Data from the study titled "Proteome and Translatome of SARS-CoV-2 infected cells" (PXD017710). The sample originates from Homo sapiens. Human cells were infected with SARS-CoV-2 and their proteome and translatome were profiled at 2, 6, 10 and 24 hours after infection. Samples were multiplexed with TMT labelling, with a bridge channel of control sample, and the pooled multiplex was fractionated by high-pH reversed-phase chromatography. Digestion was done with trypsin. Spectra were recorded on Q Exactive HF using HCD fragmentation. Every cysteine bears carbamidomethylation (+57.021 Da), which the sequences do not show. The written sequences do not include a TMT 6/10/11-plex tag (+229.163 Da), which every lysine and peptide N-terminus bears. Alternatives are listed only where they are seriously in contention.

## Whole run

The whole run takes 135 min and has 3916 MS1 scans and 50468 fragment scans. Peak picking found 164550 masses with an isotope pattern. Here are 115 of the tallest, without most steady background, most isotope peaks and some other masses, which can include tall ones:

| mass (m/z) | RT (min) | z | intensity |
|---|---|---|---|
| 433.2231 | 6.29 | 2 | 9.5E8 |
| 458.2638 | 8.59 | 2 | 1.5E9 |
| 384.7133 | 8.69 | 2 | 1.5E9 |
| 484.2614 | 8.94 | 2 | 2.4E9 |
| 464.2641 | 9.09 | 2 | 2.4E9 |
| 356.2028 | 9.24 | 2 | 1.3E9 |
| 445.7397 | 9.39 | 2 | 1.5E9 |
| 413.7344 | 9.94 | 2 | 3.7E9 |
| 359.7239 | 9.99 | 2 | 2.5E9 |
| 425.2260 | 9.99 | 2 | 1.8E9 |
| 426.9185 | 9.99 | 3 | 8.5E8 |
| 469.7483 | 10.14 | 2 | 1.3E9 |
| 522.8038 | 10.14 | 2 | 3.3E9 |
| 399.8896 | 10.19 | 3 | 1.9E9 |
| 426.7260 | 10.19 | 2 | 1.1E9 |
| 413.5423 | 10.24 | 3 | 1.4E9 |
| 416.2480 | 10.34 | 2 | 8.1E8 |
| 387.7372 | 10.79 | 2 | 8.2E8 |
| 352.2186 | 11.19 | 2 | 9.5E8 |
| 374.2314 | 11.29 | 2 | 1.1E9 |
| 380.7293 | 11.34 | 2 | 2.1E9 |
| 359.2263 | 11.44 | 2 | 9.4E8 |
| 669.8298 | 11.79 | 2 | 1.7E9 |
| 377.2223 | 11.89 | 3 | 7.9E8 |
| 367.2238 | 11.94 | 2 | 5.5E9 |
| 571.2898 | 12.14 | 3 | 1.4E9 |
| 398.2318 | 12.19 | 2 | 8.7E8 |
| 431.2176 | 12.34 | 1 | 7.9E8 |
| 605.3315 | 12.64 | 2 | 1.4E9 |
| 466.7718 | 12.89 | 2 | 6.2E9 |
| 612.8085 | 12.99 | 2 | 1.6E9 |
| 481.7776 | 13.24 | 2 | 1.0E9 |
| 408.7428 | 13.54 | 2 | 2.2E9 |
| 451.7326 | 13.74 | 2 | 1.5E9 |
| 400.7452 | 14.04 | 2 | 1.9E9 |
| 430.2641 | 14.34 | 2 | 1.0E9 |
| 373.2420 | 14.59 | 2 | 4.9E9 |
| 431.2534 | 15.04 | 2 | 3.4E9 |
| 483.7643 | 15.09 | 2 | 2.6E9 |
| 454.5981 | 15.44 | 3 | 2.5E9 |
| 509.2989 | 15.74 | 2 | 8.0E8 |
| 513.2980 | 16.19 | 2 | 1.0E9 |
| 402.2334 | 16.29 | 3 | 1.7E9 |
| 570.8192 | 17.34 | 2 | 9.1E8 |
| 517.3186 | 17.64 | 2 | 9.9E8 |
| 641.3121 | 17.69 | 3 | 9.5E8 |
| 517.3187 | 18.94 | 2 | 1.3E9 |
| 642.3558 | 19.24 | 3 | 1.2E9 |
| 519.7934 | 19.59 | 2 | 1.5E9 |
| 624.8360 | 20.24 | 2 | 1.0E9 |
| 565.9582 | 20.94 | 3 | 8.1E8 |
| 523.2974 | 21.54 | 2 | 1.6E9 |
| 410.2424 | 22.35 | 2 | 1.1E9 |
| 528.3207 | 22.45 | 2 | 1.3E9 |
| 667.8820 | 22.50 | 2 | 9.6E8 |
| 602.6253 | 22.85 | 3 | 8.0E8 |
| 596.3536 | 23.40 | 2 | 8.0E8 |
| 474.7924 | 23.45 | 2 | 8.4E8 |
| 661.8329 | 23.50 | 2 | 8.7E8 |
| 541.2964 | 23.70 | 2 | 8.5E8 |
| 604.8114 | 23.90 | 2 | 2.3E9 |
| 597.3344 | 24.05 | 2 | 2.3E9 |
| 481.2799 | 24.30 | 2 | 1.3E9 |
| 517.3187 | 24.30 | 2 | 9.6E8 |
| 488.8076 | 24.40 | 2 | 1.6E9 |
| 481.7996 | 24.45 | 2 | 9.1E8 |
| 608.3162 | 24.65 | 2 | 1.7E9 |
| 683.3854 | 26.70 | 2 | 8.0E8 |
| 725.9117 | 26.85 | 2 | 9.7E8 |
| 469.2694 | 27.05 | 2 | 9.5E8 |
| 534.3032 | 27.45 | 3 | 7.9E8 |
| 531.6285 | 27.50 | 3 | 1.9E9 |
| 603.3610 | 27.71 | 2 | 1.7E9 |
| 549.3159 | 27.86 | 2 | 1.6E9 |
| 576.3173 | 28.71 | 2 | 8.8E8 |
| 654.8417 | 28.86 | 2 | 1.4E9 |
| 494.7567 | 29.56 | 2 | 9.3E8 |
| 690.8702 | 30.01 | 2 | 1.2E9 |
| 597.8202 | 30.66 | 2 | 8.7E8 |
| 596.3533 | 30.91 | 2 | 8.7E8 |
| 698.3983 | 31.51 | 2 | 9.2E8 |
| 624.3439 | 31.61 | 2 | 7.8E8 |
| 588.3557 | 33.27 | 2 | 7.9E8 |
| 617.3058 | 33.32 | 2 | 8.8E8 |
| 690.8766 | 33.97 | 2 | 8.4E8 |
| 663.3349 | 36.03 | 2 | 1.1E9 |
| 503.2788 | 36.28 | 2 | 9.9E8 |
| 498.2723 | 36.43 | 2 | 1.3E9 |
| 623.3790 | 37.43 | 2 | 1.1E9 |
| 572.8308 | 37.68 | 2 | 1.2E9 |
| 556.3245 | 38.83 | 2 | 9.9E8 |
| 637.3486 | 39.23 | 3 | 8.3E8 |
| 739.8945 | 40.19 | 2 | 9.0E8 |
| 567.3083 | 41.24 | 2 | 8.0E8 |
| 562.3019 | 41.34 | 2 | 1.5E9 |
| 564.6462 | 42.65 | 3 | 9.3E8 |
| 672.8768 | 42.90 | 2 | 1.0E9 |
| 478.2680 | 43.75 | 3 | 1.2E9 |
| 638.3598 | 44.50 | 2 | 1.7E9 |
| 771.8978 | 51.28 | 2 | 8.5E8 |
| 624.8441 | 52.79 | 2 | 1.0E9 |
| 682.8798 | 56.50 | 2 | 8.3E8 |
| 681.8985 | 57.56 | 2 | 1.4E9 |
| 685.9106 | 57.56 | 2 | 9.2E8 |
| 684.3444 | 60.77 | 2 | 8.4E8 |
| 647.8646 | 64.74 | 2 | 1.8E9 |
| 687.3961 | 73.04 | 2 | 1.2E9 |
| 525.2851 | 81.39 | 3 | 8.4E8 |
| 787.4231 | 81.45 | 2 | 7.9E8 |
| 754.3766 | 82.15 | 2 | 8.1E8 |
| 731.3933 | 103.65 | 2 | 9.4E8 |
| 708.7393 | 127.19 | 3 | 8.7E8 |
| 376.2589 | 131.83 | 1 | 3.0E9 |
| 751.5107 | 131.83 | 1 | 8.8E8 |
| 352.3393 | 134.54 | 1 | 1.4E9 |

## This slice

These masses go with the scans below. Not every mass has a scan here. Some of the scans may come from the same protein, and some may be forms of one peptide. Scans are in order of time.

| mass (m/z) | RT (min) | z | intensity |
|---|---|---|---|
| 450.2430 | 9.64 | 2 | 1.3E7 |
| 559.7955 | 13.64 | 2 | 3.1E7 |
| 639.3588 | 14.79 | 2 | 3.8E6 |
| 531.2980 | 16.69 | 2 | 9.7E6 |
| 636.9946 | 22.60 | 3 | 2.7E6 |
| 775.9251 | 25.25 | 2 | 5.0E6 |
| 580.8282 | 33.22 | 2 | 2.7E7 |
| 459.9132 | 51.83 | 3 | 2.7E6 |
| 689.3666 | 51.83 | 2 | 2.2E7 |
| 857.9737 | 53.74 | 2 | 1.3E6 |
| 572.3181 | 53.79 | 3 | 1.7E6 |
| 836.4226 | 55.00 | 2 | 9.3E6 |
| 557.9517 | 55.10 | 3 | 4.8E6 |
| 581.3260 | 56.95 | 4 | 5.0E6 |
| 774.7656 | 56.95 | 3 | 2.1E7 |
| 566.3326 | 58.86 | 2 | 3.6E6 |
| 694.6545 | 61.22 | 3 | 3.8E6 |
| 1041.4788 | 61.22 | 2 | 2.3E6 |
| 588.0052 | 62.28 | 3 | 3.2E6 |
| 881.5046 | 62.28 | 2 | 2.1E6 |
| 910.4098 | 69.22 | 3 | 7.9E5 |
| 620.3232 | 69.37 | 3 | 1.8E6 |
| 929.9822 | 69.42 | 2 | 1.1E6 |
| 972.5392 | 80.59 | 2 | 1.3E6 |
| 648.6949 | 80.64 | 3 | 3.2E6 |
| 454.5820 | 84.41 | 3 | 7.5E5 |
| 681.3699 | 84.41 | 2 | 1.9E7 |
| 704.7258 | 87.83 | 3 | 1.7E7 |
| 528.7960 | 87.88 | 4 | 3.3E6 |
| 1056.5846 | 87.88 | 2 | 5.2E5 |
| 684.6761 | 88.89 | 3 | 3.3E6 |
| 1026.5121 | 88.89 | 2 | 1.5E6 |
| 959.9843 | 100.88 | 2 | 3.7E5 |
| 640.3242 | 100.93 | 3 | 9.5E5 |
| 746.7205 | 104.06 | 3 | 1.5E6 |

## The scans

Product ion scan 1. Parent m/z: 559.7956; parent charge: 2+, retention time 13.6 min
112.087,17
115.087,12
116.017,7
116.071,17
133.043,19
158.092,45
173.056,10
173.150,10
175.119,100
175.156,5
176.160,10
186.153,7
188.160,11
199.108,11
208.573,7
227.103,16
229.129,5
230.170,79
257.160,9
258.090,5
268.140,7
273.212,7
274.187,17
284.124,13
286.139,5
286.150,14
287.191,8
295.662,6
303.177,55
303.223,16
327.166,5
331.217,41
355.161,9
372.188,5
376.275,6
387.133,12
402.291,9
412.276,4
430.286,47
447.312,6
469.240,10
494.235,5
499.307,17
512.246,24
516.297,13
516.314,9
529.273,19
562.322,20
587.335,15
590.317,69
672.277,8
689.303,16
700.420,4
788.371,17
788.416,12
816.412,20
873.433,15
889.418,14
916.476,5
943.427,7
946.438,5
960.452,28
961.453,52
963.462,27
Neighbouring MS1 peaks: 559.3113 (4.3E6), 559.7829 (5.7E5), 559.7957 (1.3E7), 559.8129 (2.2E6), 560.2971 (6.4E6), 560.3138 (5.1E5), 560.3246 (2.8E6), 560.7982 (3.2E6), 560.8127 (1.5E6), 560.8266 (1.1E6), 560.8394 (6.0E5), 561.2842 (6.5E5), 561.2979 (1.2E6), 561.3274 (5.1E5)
Top candidate: TVCPEGAR (99%)
Source protein: Epidermal growth factor receptor kinase substrate 8 (EPS8, Q12929)
Interpreted peaks: immonium R-17 (112.087), immonium C(cam) (133.043), y1-17 (158.092), y1 (175.119), int(PE-28) (199.108), int(PE) (227.103), y2-17 (229.129), intact tag (230.170), int(CP) (258.090), int(PEG) (284.124), y3-17 (286.150), y3 (303.177), a1 (303.223), b1 (331.217), int(PEGA) (355.161), int(CPE) (387.133), a2 (402.291), b2-18 (412.276), b2 (430.286), y5-17 (512.246), y5 (529.273), a3 (562.322), b3 (590.317), y6-17 (672.277), y6 (689.303), y7 (788.371), a5 (788.416), b5 (816.412), b6 (873.433)

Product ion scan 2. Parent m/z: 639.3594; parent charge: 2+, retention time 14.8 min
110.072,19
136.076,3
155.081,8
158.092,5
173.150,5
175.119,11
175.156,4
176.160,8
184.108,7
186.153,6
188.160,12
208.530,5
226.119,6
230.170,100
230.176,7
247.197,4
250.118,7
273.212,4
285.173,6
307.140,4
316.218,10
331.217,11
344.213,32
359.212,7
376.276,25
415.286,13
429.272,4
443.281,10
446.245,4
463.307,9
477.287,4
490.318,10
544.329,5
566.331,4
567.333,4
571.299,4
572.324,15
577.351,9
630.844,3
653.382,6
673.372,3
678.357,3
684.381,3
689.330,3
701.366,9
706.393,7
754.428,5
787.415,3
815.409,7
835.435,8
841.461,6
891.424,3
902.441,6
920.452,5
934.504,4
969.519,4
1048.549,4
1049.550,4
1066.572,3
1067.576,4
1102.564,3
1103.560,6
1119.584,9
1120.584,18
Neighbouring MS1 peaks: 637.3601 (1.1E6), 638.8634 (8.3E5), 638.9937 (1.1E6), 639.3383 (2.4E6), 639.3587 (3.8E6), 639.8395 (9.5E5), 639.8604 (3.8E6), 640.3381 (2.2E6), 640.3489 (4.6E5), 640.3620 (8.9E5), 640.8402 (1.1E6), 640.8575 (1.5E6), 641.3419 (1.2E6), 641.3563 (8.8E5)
Top candidate: NVEENSK (99%)
Source protein: Biorientation of chromosomes in cell division protein 1-like 1 (BOD1L1, Q8NFC6)
Interpreted peaks: intact tag (230.170), a1 (316.218), b1 (344.213), y1 (376.276), a2 (415.286), b2 (443.281), y2 (463.307), a3 (544.329), b3 (572.324), y3 (577.351), prec-17^2+ (630.844), a4 (673.372), b4 (701.366), y4 (706.393), a5 (787.415), b5 (815.409), y5 (835.435), b6 (902.441), y6 (934.504)

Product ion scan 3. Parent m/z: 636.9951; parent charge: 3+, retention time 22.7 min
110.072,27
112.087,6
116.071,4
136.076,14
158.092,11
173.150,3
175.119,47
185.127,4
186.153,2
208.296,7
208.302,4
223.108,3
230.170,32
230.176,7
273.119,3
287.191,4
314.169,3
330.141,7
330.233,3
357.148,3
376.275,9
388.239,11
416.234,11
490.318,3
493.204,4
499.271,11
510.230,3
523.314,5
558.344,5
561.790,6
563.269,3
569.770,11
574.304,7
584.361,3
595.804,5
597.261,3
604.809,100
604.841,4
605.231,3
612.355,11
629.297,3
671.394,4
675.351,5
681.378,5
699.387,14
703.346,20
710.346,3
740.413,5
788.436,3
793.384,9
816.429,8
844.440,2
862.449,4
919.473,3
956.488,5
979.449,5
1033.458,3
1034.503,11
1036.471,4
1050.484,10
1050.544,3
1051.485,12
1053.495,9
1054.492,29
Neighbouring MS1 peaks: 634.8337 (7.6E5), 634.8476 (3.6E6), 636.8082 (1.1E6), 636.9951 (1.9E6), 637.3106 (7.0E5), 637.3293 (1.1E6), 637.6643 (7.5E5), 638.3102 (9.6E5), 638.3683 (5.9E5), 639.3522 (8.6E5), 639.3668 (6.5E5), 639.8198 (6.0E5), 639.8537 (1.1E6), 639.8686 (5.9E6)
Top candidate: TNEEIHSESYNK (99%)
Source protein: Biorientation of chromosomes in cell division protein 1-like 1 (BOD1L1, Q8NFC6)
Interpreted peaks: immonium H (110.072), immonium Y (136.076), intact tag (230.170), y1 (376.275), y2 (490.318), b3 (574.304), a4 (675.351), b4 (703.346), y4 (740.413), a5 (788.436), b5 (816.429), y6 (956.488)

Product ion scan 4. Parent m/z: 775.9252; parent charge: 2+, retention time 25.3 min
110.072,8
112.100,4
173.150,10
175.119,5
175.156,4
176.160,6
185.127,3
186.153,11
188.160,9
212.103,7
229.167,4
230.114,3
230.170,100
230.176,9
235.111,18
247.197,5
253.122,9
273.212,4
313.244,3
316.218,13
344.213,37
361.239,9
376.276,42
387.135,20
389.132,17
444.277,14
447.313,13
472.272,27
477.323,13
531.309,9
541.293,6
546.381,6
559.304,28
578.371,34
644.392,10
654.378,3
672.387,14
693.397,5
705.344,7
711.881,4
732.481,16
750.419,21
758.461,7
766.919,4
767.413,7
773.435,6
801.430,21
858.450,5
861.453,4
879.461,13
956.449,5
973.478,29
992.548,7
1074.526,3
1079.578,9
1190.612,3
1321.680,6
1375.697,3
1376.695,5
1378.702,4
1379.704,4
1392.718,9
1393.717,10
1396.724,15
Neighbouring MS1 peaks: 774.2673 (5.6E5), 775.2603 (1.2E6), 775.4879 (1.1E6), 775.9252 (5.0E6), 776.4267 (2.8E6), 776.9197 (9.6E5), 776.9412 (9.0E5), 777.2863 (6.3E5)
Top candidate: NQSLEGDTTK (99%)
Source protein: DNA mismatch repair protein Mlh1 (MLH1, P40692)
Interpreted peaks: intact tag (230.170), a1 (316.218), b1 (344.213), y1 (376.276), a2 (444.277), b2 (472.272), y2 (477.323), a3 (531.309), b3-18 (541.293), b3 (559.304), y3 (578.371), a4 (644.392), b4-18 (654.378), b4 (672.387), y4 (693.397), y5 (750.419), prec-18^2+ (766.919), prec-17^2+ (767.413), a5 (773.435), b5 (801.430), b6 (858.450), y6-18 (861.453), y6 (879.461), b7-17 (956.449), b7 (973.478), y7 (992.548), b8 (1074.526), y8 (1079.578), y9-17 (1190.612)

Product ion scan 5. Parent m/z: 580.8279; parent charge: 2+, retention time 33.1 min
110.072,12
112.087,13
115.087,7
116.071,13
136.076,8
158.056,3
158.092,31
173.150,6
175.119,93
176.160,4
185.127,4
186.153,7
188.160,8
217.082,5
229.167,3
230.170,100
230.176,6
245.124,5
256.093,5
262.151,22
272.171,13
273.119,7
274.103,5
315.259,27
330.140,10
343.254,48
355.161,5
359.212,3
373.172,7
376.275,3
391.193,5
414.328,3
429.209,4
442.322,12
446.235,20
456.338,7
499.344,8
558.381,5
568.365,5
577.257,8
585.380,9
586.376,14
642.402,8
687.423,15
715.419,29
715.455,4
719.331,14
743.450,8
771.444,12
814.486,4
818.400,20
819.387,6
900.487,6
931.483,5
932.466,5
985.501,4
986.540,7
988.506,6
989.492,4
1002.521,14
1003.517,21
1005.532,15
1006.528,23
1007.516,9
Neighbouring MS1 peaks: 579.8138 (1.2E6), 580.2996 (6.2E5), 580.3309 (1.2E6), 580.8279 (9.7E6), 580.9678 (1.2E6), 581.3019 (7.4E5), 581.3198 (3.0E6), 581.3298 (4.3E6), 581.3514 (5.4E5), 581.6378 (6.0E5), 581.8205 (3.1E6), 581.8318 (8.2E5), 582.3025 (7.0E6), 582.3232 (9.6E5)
Top candidate: LVGSEVGDR (99%)
Source protein: Interferon regulatory factor 3 (IRF3, Q14653)
Interpreted peaks: immonium R-17 (112.087), y1-17 (158.092), y1 (175.119), int(SE) (217.082), intact tag (230.170), int(GSE-18) (256.093), y2-17 (273.119), int(GSE) (274.103), a1 (315.259), y3-17 (330.140), b1 (343.254), int(VGSE) (373.172), a2 (414.328), y4-17 (429.209), b2 (442.322), y4 (446.235), b3 (499.344), a4 (558.381), b4-18 (568.365), b4 (586.376), a5 (687.423), b5 (715.419), y7 (719.331), b6 (814.486), y8 (818.400), b8 (986.540)
Probably mixed in: LLEGEESR, 2+, precursor 581.32. Ions: y2 (262.151), y3 (391.193), b2 (456.338), y5 (577.257), b3 (585.380), b4 (642.402), b5 (771.444), y7 (819.387), b6 (900.487)

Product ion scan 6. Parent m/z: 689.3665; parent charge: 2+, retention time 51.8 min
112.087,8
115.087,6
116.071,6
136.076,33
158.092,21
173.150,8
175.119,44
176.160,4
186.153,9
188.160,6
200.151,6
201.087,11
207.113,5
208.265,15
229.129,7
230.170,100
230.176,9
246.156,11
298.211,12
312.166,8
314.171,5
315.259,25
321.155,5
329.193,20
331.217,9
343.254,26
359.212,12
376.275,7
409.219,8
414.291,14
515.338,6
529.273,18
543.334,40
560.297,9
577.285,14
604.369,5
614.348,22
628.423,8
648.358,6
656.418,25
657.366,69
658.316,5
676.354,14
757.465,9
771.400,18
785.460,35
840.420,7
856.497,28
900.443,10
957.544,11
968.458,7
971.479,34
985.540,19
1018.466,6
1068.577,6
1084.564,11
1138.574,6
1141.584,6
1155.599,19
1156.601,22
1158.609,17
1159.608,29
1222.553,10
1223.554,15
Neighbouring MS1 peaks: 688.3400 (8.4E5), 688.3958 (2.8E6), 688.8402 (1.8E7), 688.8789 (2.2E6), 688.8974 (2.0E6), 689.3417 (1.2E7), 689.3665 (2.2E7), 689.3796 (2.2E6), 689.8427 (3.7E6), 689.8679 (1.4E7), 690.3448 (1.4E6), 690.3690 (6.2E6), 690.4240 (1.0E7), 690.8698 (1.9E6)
Top candidate: IAEIEAEM(ox)AR (99%)
Source protein: Developmentally-regulated GTP-binding protein 1 (DRG1, Q9Y295)
Interpreted peaks: immonium R-17 (112.087), y1-17 (158.092), y1 (175.119), y2-17 (229.129), intact tag (230.170), y2 (246.156), int(AEI) (314.171), a1 (315.259), y3-64 (329.193), b1 (343.254), b2 (414.291), a3 (515.338), y5-64 (529.273), b3 (543.334), a4 (628.423), b4 (656.418), prec-64^2+ (657.366), y6-64 (658.316), a5 (757.465), y7-64 (771.400), b5 (785.460), b6 (856.497), y8-64 (900.443), a7 (957.544), y9-64 (971.479), b7 (985.540), b8-64 (1068.577)
Probably mixed in: EMSVYEAYR, 2+, precursor 688.84. Ions: y3 (409.219), b3 (577.285), b4 (676.354), b6 (968.458), y8 (1018.466)

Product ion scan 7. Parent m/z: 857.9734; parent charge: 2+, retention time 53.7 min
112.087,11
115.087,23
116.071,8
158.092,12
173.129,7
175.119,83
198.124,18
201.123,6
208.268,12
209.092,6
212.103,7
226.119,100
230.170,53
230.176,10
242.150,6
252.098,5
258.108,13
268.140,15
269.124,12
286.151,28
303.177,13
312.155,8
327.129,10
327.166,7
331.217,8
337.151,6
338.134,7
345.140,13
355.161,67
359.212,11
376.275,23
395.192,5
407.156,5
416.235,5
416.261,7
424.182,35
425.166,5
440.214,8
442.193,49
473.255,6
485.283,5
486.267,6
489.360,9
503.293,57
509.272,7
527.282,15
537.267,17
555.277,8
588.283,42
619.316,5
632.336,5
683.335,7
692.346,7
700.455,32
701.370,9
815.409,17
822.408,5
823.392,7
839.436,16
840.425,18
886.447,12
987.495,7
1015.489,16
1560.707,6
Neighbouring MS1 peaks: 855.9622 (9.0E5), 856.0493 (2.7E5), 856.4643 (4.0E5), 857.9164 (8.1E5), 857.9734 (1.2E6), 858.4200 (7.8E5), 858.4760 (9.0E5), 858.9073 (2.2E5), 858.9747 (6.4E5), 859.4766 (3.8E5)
Top candidate: ENDLNAEPNLK (99%)
Source protein: Biorientation of chromosomes in cell division protein 1-like 1 (BOD1L1, Q8NFC6)
Interpreted peaks: intact tag (230.170), a1 (331.217), b1 (359.212), y1 (376.275), b2 (473.255), y2 (489.360), b3 (588.283), y4 (700.455), b4 (701.370), b5 (815.409), b6 (886.447), a7 (987.495), b7 (1015.489)

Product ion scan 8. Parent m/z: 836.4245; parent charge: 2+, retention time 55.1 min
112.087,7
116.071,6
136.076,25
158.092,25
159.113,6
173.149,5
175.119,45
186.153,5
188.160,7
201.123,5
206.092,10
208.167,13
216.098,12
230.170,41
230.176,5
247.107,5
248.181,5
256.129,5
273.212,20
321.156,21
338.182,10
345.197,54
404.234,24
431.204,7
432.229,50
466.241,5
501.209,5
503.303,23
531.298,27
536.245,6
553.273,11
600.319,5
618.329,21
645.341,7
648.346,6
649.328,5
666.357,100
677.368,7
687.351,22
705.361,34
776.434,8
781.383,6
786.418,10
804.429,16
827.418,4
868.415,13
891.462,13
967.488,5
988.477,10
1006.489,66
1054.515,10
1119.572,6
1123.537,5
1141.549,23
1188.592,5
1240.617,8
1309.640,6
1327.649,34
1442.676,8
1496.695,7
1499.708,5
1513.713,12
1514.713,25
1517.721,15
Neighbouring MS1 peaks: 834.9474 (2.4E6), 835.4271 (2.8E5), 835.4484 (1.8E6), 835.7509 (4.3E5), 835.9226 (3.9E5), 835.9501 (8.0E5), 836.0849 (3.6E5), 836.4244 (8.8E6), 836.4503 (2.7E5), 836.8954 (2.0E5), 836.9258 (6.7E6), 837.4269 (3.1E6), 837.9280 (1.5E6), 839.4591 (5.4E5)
Top candidate: DSVSSVSDISQYR (99%)
Source protein: Epidermal growth factor receptor kinase substrate 8 (EPS8, Q12929)
Interpreted peaks: immonium R-17 (112.087), immonium Y (136.076), y1-17 (158.092), y1 (175.119), int(IS) (201.123), int(SQ) (216.098), intact tag (230.170), y2-17 (321.156), y2 (338.182), b1 (345.197), a2 (404.234), b2 (432.229), y3 (466.241), a3 (503.303), b3 (531.298), y4-17 (536.245), y4 (553.273), b4-18 (600.319), b4 (618.329), y5-18 (648.346), y5-17 (649.328), y5 (666.357), a5 (677.368), b5-18 (687.351), b5 (705.361), a6 (776.434), y6 (781.383), b6-18 (786.418), b6 (804.429), prec-18^2+ (827.418), y7 (868.415), b7 (891.462), y8 (967.488), b8-18 (988.477), b8 (1006.489), y9 (1054.515), b9 (1119.572), y10-18 (1123.537), y10 (1141.549), b10-18 (1188.592), y11 (1240.617), y12-18 (1309.640), y12 (1327.649)

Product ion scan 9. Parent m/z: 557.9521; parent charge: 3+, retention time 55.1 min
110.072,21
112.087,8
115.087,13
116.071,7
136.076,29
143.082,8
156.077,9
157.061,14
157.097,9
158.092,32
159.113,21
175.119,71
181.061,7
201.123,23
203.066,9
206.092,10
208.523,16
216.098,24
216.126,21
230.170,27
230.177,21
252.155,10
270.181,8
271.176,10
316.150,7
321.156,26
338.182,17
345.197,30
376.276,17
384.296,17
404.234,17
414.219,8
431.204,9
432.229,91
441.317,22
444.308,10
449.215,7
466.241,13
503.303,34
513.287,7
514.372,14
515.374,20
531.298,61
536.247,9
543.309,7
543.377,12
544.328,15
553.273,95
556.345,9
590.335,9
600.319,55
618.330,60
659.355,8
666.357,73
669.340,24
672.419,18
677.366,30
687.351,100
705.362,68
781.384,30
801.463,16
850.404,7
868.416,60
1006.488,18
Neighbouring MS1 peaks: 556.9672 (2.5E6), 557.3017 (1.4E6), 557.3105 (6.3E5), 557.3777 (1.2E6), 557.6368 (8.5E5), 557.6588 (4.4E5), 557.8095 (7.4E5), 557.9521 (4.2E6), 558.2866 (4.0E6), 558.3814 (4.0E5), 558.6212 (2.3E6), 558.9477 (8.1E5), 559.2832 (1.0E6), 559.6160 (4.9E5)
The same neutral mass as scan 8, at another charge and at about the same time. Shared peaks include scan 8's b8, y1, y2, y3, y4, y5, y6 and y7.
Top candidate: DSVSSVSDISQYR (99%)
Source protein: Epidermal growth factor receptor kinase substrate 8 (EPS8, Q12929)
Interpreted peaks: immonium R-17 (112.087), immonium Y (136.076), y1-17 (158.092), y1 (175.119), int(IS) (201.123), int(SD) (203.066), int(SQ) (216.098), intact tag (230.170), int(SDI) (316.150), y2-17 (321.156), y2 (338.182), b1 (345.197), a2 (404.234), b2-18 (414.219), b2 (432.229), y3-17 (449.215), y3 (466.241), a3 (503.303), b3-18 (513.287), b3 (531.298), y4-17 (536.247), y4 (553.273), a4 (590.335), b4-18 (600.319), b4 (618.330), y5 (666.357), a5 (677.366), b5-18 (687.351), b5 (705.362), y6 (781.384), y7-18 (850.404), y7 (868.416), b8 (1006.488)

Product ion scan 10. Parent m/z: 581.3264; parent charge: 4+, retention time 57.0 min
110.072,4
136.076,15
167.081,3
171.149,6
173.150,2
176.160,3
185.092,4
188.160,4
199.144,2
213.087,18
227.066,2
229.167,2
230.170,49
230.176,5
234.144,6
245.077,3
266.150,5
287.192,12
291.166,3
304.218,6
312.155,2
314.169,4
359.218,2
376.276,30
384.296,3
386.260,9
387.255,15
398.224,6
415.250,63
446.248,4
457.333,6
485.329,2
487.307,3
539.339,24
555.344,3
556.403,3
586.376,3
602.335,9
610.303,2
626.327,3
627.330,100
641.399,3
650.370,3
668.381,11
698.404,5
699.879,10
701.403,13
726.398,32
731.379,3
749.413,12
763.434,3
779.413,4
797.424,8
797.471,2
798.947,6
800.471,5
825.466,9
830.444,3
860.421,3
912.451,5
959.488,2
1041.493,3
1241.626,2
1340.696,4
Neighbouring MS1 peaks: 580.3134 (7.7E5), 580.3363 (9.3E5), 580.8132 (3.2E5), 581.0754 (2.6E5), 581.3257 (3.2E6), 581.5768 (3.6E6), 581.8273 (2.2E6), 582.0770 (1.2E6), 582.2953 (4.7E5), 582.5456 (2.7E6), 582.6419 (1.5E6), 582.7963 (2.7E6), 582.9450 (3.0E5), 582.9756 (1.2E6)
Top candidate: GQPDVVVKEDEEYK (99%)
Source protein: Acetyl-CoA acetyltransferase, mitochondrial (ACAT1, P24752)
Interpreted peaks: immonium Y (136.076), int(VV-28) (171.149), int(PD-28) (185.092), int(VV) (199.144), int(PD) (213.087), int(ED-18) (227.066), intact tag (230.170), int(ED) (245.077), b1 (287.192), int(PDV) (312.155), int(DVV) (314.169), y1 (376.276), a2 (387.255), b2-17 (398.224), b2 (415.250), int(VK) (457.333), int(KE) (487.307), y2 (539.339), int(VVK) (556.403), int(VKE) (586.376), int(KED) (602.335), b4-17 (610.303), b4 (627.330), b8^2+ (641.399), y3-18 (650.370), y3 (668.381), a5 (698.404), y7^2+ (699.879), int(VKED) (701.403), b5 (726.398), int(KEDE) (731.379), y8^2+ (749.413), b10^2+ (763.434), y4-18 (779.413), y4 (797.424), a6 (797.471), y9^2+ (798.947), b6 (825.466), y5 (912.451), y6 (1041.493)

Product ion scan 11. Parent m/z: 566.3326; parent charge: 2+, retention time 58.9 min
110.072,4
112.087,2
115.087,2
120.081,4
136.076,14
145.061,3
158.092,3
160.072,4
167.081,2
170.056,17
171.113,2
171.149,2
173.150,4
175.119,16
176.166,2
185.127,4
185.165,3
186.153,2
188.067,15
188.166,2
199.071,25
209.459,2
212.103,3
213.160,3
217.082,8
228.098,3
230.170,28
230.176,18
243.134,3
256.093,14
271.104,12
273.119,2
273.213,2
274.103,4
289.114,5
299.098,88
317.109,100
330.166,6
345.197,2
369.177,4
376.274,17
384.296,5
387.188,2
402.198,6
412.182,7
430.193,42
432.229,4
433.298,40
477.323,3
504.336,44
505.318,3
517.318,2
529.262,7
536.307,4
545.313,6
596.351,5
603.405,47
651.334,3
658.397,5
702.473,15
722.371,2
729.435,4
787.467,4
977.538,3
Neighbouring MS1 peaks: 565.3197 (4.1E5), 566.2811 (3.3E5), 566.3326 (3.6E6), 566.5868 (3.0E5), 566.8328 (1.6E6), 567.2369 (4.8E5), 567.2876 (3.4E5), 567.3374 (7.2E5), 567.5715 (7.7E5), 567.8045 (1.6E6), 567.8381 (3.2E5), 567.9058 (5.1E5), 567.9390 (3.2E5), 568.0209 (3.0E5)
Top candidate: DSLIAIDR (70%) / another sequence or form (30%)
Source protein: DNA-directed RNA polymerase I subunit RPA1 (POLR1A, O95602), if the peptide is right
Interpreted peaks: immonium R-17 (112.087), y1-17 (158.092), y1 (175.119), intact tag (230.170), y2-17 (273.119), b1 (345.197), b2 (432.229), a3 (517.318), b3 (545.313), b4 (658.397), b5 (729.435), y7 (787.467)

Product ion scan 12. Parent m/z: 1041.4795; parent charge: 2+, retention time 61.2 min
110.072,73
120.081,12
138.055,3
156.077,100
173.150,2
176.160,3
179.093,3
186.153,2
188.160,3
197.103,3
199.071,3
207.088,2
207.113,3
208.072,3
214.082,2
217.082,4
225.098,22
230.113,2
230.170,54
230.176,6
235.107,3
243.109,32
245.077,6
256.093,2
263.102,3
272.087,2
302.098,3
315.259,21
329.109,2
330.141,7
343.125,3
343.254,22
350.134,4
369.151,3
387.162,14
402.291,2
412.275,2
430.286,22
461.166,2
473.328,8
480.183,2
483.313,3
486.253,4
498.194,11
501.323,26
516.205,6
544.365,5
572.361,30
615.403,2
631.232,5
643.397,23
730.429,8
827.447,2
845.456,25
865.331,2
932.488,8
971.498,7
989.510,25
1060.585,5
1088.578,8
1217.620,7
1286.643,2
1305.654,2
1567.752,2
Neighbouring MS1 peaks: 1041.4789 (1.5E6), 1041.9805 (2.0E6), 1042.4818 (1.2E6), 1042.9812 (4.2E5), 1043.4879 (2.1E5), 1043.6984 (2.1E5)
Top candidate: ISAAASDSGVESFDEGSSH (99%)
Source protein: Epidermal growth factor receptor kinase substrate 8 (EPS8, Q12929)
Interpreted peaks: immonium H (110.072), immonium F (120.081), y1 (156.077), int(ES-18) (199.071), int(SF-28) (207.113), int(ES) (217.082), y2-18 (225.098), int(SAA) (230.113), intact tag (230.170), int(SF) (235.107), y2 (243.109), int(DE) (245.077), int(FD) (263.102), int(DEG) (302.098), a1 (315.259), y3 (330.141), b1 (343.254), int(SFD) (350.134), y4-18 (369.151), y4 (387.162), a2 (402.291), b2-18 (412.275), b2 (430.286), a3 (473.328), b3-18 (483.313), y5-18 (498.194), b3 (501.323), y5 (516.205), a4 (544.365), b4 (572.361), a5 (615.403), y6 (631.232), b5 (643.397), b6 (730.429), b7-18 (827.447), b7 (845.456), y8 (865.331), b8 (932.488), b9-18 (971.498), b9 (989.510), a10 (1060.585), b10 (1088.578), b11 (1217.620), b12-18 (1286.643)

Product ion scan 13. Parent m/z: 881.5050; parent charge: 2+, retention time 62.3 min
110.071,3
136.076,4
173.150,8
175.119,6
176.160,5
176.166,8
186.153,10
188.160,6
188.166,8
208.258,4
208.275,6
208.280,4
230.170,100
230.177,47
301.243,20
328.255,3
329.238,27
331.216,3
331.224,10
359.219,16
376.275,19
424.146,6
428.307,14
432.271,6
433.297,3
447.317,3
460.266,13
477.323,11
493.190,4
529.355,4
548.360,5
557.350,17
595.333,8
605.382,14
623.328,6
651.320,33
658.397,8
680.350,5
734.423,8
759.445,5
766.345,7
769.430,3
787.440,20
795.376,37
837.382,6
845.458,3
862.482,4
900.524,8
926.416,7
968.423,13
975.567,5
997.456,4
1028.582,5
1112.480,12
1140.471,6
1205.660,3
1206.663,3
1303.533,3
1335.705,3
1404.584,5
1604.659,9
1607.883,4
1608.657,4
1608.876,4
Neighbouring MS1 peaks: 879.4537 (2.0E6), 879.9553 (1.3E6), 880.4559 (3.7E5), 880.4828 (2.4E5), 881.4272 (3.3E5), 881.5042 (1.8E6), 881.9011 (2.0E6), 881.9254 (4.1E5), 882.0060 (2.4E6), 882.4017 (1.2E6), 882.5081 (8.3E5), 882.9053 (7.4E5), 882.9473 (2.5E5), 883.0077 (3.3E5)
Top candidate: VVETELQEGATK (99%)
Source protein: Biorientation of chromosomes in cell division protein 1-like 1 (BOD1L1, Q8NFC6)
Interpreted peaks: intact tag (230.170), a1 (301.243), b1 (329.238), y1 (376.275), b2 (428.307), y2 (477.323), a3 (529.355), y3 (548.360), b3 (557.350), y4 (605.382), b4 (658.397), y5 (734.423), a5 (759.445), b5-18 (769.430), b5 (787.440), y6-17 (845.458), y6 (862.482), b6 (900.524), y7 (975.567), b7 (1028.582), y9 (1205.660), y9 13C (1206.663)

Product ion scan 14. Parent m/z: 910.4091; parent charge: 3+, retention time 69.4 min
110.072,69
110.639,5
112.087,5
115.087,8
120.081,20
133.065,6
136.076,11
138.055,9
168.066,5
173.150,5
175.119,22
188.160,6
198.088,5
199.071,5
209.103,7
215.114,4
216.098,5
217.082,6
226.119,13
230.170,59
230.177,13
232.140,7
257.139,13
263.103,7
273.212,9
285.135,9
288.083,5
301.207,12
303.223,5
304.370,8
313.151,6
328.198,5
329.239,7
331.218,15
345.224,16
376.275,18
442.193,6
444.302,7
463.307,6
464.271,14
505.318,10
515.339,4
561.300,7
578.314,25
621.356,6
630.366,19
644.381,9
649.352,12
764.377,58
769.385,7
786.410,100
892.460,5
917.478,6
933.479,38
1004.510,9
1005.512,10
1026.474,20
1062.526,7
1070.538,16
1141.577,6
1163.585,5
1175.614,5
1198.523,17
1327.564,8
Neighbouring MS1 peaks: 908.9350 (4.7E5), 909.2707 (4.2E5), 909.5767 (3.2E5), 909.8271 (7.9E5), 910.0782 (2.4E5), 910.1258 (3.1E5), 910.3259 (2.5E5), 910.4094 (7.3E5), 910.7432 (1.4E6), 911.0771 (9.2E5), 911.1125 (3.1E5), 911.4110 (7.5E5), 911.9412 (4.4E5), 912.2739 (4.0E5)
Top candidate: AYNADFDGDEM(ox)NAHFPQSELGR (99%)
Source protein: DNA-directed RNA polymerase I subunit RPA1 (POLR1A, O95602)
Interpreted peaks: immonium H (110.072), immonium R-17 (112.087), immonium F (120.081), immonium Y (136.076), y1 (175.119), int(QS-18) (198.088), int(SE-18) (199.071), int(AH) (209.103), y2-17 (215.114), int(QS) (216.098), int(SE) (217.082), int(PQ) (226.119), intact tag (230.170), y2 (232.140), int(HF-28) (257.139), int(DF) (263.103), a1 (273.212), int(HF) (285.135), int(DGD) (288.083), b1 (301.207), int(PQS) (313.151), y3-17 (328.198), y3 (345.224), int(PQSE) (442.193), b2 (464.271), y5 (561.300), b3 (578.314), a4 (621.356), b4 (649.352), b5 (764.377), y7-17 (769.385), y7 (786.410), y8 (933.479), b7 (1026.474), y9 (1070.538), y10 (1141.577), b9 (1198.523), b10 (1327.564)

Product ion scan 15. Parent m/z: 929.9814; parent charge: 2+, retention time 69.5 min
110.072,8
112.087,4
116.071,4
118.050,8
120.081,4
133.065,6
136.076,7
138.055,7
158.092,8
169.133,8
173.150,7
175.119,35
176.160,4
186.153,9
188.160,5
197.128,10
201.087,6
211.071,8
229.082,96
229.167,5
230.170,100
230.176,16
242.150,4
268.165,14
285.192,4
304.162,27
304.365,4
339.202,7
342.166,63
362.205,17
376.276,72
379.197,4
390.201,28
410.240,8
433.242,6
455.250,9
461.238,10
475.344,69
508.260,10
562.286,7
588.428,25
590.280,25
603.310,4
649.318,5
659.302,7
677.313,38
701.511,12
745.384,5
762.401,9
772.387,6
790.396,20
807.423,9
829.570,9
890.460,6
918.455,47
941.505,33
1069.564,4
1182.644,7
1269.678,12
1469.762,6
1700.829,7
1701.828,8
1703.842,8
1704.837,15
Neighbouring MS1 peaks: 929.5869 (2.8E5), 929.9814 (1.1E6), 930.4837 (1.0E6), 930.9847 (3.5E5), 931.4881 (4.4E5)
Top candidate: CAESLQPVAAAVEER (99%)
Source protein: Biorientation of chromosomes in cell division protein 1-like 1 (BOD1L1, Q8NFC6)
Interpreted peaks: immonium R-17 (112.087), y1-17 (158.092), y1 (175.119), intact tag (230.170), int(VAA) (242.150), int(PVA) (268.165), y2 (304.162), int(LQP) (339.202), a1 (362.205), b1 (390.201), int(PVAAA) (410.240), a2 (433.242), b2 (461.238), a3 (562.286), b3 (590.280), y5 (603.310), a4 (649.318), b4-18 (659.302), b4 (677.313), y7 (745.384), a5 (762.401), b5-18 (772.387), b5 (790.396), a6 (890.460), b6 (918.455), y9 (941.505), y10 (1069.564), y11 (1182.644), y12 (1269.678), y14 (1469.762)

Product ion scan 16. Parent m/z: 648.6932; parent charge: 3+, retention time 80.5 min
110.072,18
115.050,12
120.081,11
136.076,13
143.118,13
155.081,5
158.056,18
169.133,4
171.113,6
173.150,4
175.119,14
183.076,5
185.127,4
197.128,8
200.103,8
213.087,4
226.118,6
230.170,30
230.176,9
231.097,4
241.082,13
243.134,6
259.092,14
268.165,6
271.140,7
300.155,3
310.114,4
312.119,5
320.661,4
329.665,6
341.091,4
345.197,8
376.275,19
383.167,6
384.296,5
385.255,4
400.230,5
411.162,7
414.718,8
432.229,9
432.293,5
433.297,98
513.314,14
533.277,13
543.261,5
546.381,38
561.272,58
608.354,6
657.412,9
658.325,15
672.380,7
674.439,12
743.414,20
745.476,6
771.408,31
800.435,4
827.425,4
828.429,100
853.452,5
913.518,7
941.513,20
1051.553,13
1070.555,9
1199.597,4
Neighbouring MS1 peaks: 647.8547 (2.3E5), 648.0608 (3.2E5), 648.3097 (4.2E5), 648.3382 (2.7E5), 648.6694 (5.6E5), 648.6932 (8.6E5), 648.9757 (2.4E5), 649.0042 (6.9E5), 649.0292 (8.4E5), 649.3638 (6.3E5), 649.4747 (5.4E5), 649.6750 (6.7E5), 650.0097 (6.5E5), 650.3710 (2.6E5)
Top candidate: DSEPLGIEEAQIGK (99%)
Source protein: DNA-directed RNA polymerase I subunit RPA1 (POLR1A, O95602)
Interpreted peaks: int(LG-28) (143.118), int(LG) (171.113), int(AQ) (200.103), intact tag (230.170), int(EE-28) (231.097), int(EE-18) (241.082), int(IE) (243.134), int(EE) (259.092), int(PLG) (268.165), int(GIE) (300.155), b1 (345.197), y1 (376.275), b2 (432.229), y2 (433.297), a3 (533.277), b3-18 (543.261), y3 (546.381), b3 (561.272), y4-17 (657.412), b4 (658.325), y4 (674.439), a5 (743.414), y5 (745.476), b5 (771.408), y13^2+ (800.435), b6 (828.429), a7 (913.518), b7 (941.513), b8 (1070.555), b9 (1199.597)

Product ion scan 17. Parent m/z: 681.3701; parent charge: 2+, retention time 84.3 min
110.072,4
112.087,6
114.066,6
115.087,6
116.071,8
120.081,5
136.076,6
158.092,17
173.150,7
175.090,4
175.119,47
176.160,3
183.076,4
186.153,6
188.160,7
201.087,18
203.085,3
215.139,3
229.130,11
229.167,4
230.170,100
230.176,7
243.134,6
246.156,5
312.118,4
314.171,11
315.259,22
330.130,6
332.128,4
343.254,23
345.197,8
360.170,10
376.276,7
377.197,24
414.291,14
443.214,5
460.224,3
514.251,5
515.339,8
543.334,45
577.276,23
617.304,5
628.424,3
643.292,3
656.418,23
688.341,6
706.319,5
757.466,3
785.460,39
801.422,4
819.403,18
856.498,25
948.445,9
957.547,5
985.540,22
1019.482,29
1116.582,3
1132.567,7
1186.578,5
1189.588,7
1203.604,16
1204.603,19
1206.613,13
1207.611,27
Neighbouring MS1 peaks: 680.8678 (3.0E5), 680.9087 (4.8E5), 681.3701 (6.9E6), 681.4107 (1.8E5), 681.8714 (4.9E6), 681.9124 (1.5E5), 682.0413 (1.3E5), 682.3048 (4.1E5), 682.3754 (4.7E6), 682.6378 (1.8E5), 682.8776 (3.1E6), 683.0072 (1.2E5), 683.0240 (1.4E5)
Compared with scan 6, the neutral mass is about 15.99 Da lighter. Shared peaks include scan 6's b2, b3, b4, b5, b6, b7, y1 and y2.
Top candidate: IAEIEAEMAR (99%)
Source protein: Developmentally-regulated GTP-binding protein 1 (DRG1, Q9Y295)
Interpreted peaks: immonium R-17 (112.087), y1-17 (158.092), int(MA-28) (175.090), y1 (175.119), int(AE-18) (183.076), int(AE) (201.087), int(MA) (203.085), int(EI-28) (215.139), y2-17 (229.130), intact tag (230.170), int(EI) (243.134), y2 (246.156), int(EAE-18) (312.118), int(AEI) (314.171), a1 (315.259), int(EAE) (330.130), int(AEM) (332.128), b1 (343.254), y3-17 (360.170), y3 (377.197), b2 (414.291), int(AEIE) (443.214), a3 (515.339), b3 (543.334), y5 (577.276), a4 (628.424), b4 (656.418), y6 (706.319), a5 (757.466), b5 (785.460), y7 (819.403), b6 (856.498), y8 (948.445), a7 (957.547), b7 (985.540), y9 (1019.482), b8 (1116.582)

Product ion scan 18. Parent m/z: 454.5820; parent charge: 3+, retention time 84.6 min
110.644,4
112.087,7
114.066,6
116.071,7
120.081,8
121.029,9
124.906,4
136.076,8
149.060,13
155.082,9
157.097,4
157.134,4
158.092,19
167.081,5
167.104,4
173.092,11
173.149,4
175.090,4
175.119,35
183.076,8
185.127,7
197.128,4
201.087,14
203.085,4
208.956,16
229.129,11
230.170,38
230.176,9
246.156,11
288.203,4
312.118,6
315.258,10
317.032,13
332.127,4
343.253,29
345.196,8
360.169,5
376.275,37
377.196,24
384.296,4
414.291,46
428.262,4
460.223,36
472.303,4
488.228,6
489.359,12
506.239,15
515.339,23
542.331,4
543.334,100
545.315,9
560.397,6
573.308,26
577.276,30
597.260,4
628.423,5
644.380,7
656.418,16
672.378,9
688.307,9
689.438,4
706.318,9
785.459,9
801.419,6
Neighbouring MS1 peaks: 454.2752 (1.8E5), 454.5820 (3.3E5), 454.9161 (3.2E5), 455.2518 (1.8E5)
Same neutral mass as scan 17, in a different charge state and at about the same time. Shared peaks include scan 17's b3, b4, b5, y1, y2, y3, y5 and y6.
Top candidate: IAEIEAEMAR (99%)
Source protein: Developmentally-regulated GTP-binding protein 1 (DRG1, Q9Y295)
Interpreted peaks: immonium R-17 (112.087), y1-17 (158.092), int(AE-28) (173.092), int(MA-28) (175.090), y1 (175.119), int(AE-18) (183.076), int(AE) (201.087), int(MA) (203.085), y2-17 (229.129), intact tag (230.170), y2 (246.156), a1 (315.258), int(AEM) (332.127), b1 (343.253), y3-17 (360.169), y3 (377.196), b2 (414.291), y4-18 (488.228), y4 (506.239), a3 (515.339), b3 (543.334), y5 (577.276), a4 (628.423), b4 (656.418), y6-18 (688.307), y6 (706.318), b5 (785.459)

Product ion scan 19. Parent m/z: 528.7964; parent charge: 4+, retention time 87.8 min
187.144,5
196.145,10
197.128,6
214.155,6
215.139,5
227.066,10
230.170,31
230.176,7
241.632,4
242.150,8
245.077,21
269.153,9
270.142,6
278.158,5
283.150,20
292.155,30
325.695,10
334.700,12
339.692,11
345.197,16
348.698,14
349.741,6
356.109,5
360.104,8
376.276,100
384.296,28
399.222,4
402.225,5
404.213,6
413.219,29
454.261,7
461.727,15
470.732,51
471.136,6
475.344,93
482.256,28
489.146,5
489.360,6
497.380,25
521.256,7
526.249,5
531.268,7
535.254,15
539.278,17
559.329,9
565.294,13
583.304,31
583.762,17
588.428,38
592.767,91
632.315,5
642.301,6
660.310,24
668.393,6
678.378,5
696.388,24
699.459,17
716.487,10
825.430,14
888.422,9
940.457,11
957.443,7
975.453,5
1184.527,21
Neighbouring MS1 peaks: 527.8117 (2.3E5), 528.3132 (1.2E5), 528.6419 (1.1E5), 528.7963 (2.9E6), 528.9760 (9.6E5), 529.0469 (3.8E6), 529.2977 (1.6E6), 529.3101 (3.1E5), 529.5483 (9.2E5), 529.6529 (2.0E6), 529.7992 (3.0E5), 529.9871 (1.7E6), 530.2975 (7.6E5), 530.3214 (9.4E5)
Top candidate: DHTLEDEDVIQIVK (99%)
Source protein: Developmentally-regulated GTP-binding protein 1 (DRG1, Q9Y295)
Interpreted peaks: int(TL-28) (187.144), int(TL-18) (197.128), int(IQ-28) (214.155), int(TL) (215.139), int(ED-18) (227.066), intact tag (230.170), b2^2+ (241.632), int(IQ) (242.150), int(ED) (245.077), b3-18^2+ (283.150), b3^2+ (292.155), b4-18^2+ (339.692), b1 (345.197), b4^2+ (348.698), int(DED) (360.104), y1 (376.276), b5-18^2+ (404.213), b5^2+ (413.219), a2 (454.261), b6-18^2+ (461.727), b6^2+ (470.732), y2 (475.344), b2 (482.256), int(EDED) (489.146), b7-18^2+ (526.249), b7^2+ (535.254), b3-18 (565.294), b3 (583.304), b8-18^2+ (583.762), y3 (588.428), b8^2+ (592.767), b9^2+ (642.301), a4 (668.393), b4-18 (678.378), b4 (696.388), y4-17 (699.459), y4 (716.487), b5 (825.430), b6 (940.457), b8 (1184.527)

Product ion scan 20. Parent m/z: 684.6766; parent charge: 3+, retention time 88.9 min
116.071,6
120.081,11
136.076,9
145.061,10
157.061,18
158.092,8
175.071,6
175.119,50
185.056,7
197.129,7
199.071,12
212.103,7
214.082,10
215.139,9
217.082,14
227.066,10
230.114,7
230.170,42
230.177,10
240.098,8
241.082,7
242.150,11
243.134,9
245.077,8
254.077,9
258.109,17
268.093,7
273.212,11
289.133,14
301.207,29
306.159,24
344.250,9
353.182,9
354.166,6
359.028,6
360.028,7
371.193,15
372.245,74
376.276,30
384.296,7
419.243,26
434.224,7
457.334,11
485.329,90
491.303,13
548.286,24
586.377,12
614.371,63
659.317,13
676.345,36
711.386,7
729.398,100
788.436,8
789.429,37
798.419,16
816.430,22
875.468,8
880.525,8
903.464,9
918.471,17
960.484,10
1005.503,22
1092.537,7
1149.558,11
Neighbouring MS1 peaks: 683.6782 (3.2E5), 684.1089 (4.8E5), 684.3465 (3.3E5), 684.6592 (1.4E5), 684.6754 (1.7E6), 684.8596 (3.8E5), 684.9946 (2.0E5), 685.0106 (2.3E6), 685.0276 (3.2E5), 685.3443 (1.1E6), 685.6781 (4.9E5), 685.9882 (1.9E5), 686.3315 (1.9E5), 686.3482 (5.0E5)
Top candidate: AALEDSSGSSELQEIMR (99%)
Source protein: Epidermal growth factor receptor kinase substrate 8 (EPS8, Q12929)
Interpreted peaks: int(SG) (145.061), int(SS-18) (157.061), y1-17 (158.092), int(SS) (175.071), y1 (175.119), int(SE-18) (199.071), int(LE-28) (215.139), int(SE) (217.082), int(ED-18) (227.066), int(QE-28) (230.114), intact tag (230.170), int(QE-18) (240.098), int(LQ) (242.150), int(LE) (243.134), int(ED) (245.077), int(QE) (258.109), a1 (273.212), y2-17 (289.133), b1 (301.207), y2 (306.159), a2 (344.250), int(ELQ-18) (353.182), int(ELQ) (371.193), b2 (372.245), y3 (419.243), a3 (457.334), b3 (485.329), y4 (548.286), a4 (586.377), b4 (614.371), y5-17 (659.317), y5 (676.345), b5-18 (711.386), b5 (729.398), a6 (788.436), y6 (789.429), b6-18 (798.419), b6 (816.430), a7 (875.468), b7 (903.464), y7 (918.471), b8 (960.484), y8 (1005.503), y9 (1092.537), y10 (1149.558)

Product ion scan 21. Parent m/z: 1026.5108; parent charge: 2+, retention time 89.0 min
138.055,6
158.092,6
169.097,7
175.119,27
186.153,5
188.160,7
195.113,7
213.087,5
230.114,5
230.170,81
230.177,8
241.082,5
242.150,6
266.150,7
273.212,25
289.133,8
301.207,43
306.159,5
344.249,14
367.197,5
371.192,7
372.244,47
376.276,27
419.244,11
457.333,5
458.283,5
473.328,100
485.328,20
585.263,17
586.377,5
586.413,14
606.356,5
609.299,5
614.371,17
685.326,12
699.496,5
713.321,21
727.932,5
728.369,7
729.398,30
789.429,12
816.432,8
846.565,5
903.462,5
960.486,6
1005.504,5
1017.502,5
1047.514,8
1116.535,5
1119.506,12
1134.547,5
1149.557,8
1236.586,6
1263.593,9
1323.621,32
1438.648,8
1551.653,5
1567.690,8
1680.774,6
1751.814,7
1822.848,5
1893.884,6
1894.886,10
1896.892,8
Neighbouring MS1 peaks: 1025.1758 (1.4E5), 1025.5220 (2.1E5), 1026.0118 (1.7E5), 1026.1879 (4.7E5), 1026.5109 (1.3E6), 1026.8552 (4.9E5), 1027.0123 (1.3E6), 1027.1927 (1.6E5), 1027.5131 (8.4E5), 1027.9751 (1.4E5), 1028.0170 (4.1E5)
The same neutral mass as scan 20, in a different charge state and at about the same time. The peaks in common include that scan's b7, b8, y1, y2, y3, y6, y8 and y10.
Top candidate: AALEDSSGSSELQEIMR (99%)
Source protein: Epidermal growth factor receptor kinase substrate 8 (EPS8, Q12929)
Interpreted peaks: y1-17 (158.092), y1 (175.119), intact tag (230.170), int(LQ) (242.150), a1 (273.212), y2-17 (289.133), b1 (301.207), y2 (306.159), a2 (344.249), int(ELQ) (371.192), b2 (372.244), y3 (419.244), a3 (457.333), b3 (485.328), a4 (586.377), b4 (614.371), b5 (729.398), y6 (789.429), b6 (816.432), b7 (903.462), b8 (960.486), y8 (1005.504), prec-18^2+ (1017.502), b9 (1047.514), b10-18 (1116.535), b10 (1134.547), y10 (1149.557), y11 (1236.586), b11 (1263.593), y12 (1323.621), y13 (1438.648), y14 (1567.690), y15 (1680.774), y16 (1751.814)

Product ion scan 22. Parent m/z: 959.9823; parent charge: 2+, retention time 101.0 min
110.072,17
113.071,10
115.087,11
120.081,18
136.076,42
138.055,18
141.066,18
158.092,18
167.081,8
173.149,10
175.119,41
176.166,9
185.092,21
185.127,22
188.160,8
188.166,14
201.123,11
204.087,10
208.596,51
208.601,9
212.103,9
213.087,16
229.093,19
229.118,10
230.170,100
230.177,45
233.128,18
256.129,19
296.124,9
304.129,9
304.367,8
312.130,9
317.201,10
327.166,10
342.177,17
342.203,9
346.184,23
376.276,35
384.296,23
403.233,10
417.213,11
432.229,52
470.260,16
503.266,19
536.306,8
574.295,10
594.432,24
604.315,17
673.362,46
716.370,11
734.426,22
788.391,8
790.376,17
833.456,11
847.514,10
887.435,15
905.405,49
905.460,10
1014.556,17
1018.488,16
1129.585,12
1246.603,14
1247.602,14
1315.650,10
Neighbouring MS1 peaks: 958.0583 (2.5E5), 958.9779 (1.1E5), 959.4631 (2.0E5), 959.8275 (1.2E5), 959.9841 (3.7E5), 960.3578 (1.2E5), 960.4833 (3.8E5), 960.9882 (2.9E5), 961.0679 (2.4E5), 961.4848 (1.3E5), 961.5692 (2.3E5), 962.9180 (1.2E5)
Top candidate: SDATADDLIDVVEGNR (99%)
Source protein: Developmentally-regulated GTP-binding protein 1 (DRG1, Q9Y295)
Interpreted peaks: y1-17 (158.092), y1 (175.119), intact tag (230.170), b1 (317.201), int(DLI) (342.203), y3 (346.184), b2 (432.229), b3 (503.266), y5 (574.295), b4 (604.315), y6 (673.362), y7 (788.391), b6 (790.376), b7 (905.405), y9 (1014.556), b8 (1018.488), y10 (1129.585), b10 (1246.603), b10 13C (1247.602), y12 (1315.650)

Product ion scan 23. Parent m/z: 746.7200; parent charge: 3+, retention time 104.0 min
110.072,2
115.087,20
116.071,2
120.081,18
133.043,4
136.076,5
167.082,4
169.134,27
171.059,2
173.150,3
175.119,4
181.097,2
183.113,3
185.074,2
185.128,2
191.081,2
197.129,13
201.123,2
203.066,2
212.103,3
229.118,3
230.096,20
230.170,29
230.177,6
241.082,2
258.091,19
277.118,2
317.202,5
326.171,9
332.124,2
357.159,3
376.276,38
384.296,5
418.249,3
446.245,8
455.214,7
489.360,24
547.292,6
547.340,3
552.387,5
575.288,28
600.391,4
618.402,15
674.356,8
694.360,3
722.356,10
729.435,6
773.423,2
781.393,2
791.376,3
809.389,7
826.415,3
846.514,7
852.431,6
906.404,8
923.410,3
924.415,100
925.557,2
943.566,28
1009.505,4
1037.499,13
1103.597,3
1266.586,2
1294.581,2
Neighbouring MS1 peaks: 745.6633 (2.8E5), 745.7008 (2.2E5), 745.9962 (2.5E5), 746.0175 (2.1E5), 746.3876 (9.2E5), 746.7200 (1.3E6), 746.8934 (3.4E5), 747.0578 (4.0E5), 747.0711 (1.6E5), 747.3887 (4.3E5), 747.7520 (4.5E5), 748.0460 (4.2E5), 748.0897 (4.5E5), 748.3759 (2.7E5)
Top candidate: SEEFSDLPCPVEEIK via the M+1 peak (99%)
Source protein: Biorientation of chromosomes in cell division protein 1-like 1 (BOD1L1, Q8NFC6)
Interpreted peaks: immonium F (120.081), immonium C(cam) (133.043), int(PV-28) (169.134), int(PV) (197.129), int(DL-28) (201.123), int(SD) (203.066), int(DL) (229.118), int(PC-28) (230.096), intact tag (230.170), int(PC) (258.091), int(EF) (277.118), b1 (317.202), int(DLP) (326.171), int(CPV) (357.159), y1 (376.276), a2 (418.249), b2 (446.245), int(PVEE) (455.214), y2 (489.360), a3 (547.292), b3 (575.288), y3-18 (600.391), y3 (618.402), a4 (694.360), b4 (722.356), y4-18 (729.435), a5 (781.393), b5-18 (791.376), b5 (809.389), y5 (846.514), b6-18 (906.404), b6 (924.415), y6-18 (925.557), y6 (943.566), a7 (1009.505), b7 (1037.499), y7 (1103.597), a9 (1266.586), b9 (1294.581)

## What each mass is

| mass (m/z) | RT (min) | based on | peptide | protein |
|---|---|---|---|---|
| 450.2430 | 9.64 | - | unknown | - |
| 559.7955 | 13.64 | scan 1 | TVCPEGAR | EPS8 |
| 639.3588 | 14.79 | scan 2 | NVEENSK | BOD1L1 |
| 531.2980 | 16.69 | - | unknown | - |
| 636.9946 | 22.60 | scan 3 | TNEEIHSESYNK | BOD1L1 |
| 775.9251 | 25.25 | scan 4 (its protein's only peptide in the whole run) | NQSLEGDTTK | MLH1 (rests on one peptide) |
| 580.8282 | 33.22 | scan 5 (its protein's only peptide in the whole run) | LVGSEVGDR | IRF3 (rests on one peptide) |
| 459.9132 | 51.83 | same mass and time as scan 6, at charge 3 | IAEIEAEM(ox)AR | DRG1 |
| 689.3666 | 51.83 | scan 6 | IAEIEAEM(ox)AR | DRG1 |
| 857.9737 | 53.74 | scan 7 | ENDLNAEPNLK | BOD1L1 |
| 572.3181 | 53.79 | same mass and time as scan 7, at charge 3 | ENDLNAEPNLK | BOD1L1 |
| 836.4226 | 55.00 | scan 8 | DSVSSVSDISQYR | EPS8 |
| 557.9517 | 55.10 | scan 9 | DSVSSVSDISQYR | EPS8 |
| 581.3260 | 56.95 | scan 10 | GQPDVVVKEDEEYK | ACAT1 |
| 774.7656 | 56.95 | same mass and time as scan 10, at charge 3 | GQPDVVVKEDEEYK | ACAT1 |
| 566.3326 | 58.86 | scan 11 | DSLIAIDR (uncertain) | POLR1A, if the peptide is right |
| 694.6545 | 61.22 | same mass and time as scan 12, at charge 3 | ISAAASDSGVESFDEGSSH | EPS8 |
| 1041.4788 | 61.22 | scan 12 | ISAAASDSGVESFDEGSSH | EPS8 |
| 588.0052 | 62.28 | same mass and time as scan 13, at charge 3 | VVETELQEGATK | BOD1L1 |
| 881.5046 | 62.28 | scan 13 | VVETELQEGATK | BOD1L1 |
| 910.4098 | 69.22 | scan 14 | AYNADFDGDEM(ox)NAHFPQSELGR | POLR1A |
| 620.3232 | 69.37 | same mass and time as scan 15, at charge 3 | CAESLQPVAAAVEER | BOD1L1 |
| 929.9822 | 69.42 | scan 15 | CAESLQPVAAAVEER | BOD1L1 |
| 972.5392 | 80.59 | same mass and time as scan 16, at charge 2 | DSEPLGIEEAQIGK | POLR1A |
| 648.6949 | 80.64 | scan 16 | DSEPLGIEEAQIGK | POLR1A |
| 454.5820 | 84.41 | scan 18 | IAEIEAEMAR | DRG1 |
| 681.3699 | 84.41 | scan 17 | IAEIEAEMAR | DRG1 |
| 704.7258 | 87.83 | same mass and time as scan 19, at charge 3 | DHTLEDEDVIQIVK | DRG1 |
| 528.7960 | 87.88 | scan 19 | DHTLEDEDVIQIVK | DRG1 |
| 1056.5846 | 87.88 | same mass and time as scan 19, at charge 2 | DHTLEDEDVIQIVK | DRG1 |
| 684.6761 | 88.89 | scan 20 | AALEDSSGSSELQEIMR | EPS8 |
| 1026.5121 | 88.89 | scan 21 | AALEDSSGSSELQEIMR | EPS8 |
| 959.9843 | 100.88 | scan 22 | SDATADDLIDVVEGNR | DRG1 |
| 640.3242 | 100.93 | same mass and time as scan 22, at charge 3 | SDATADDLIDVVEGNR | DRG1 |
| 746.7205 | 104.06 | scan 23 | SEEFSDLPCPVEEIK via the M+1 peak | BOD1L1 |

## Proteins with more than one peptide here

- Scans 1, 8, 9, 12, 20 and 21: 4 peptides of Epidermal growth factor receptor kinase substrate 8 (EPS8, Q12929). These scans cover residues 54-66, 765-772, 782-798 and 804-822 of its 822 residues.
- Scans 2, 3, 7, 13, 15 and 23: 6 peptides of Biorientation of chromosomes in cell division protein 1-like 1 (BOD1L1, Q8NFC6). These scans cover residues 277-291, 582-588, 923-934, 1413-1423, 2164-2178 and 2724-2735 of its 3051 residues.
- Scans 6, 17, 18, 19 and 22: 3 peptides of Developmentally-regulated GTP-binding protein 1 (DRG1, Q9Y295). These scans cover residues 8-17, 223-238 and 353-366 of its 367 residues.
- Scans 14 and 16: 2 peptides of DNA-directed RNA polymerase I subunit RPA1 (POLR1A, O95602). These scans cover residues 239-252 and 584-605 of its 1720 residues. Scan 11 may belong here too.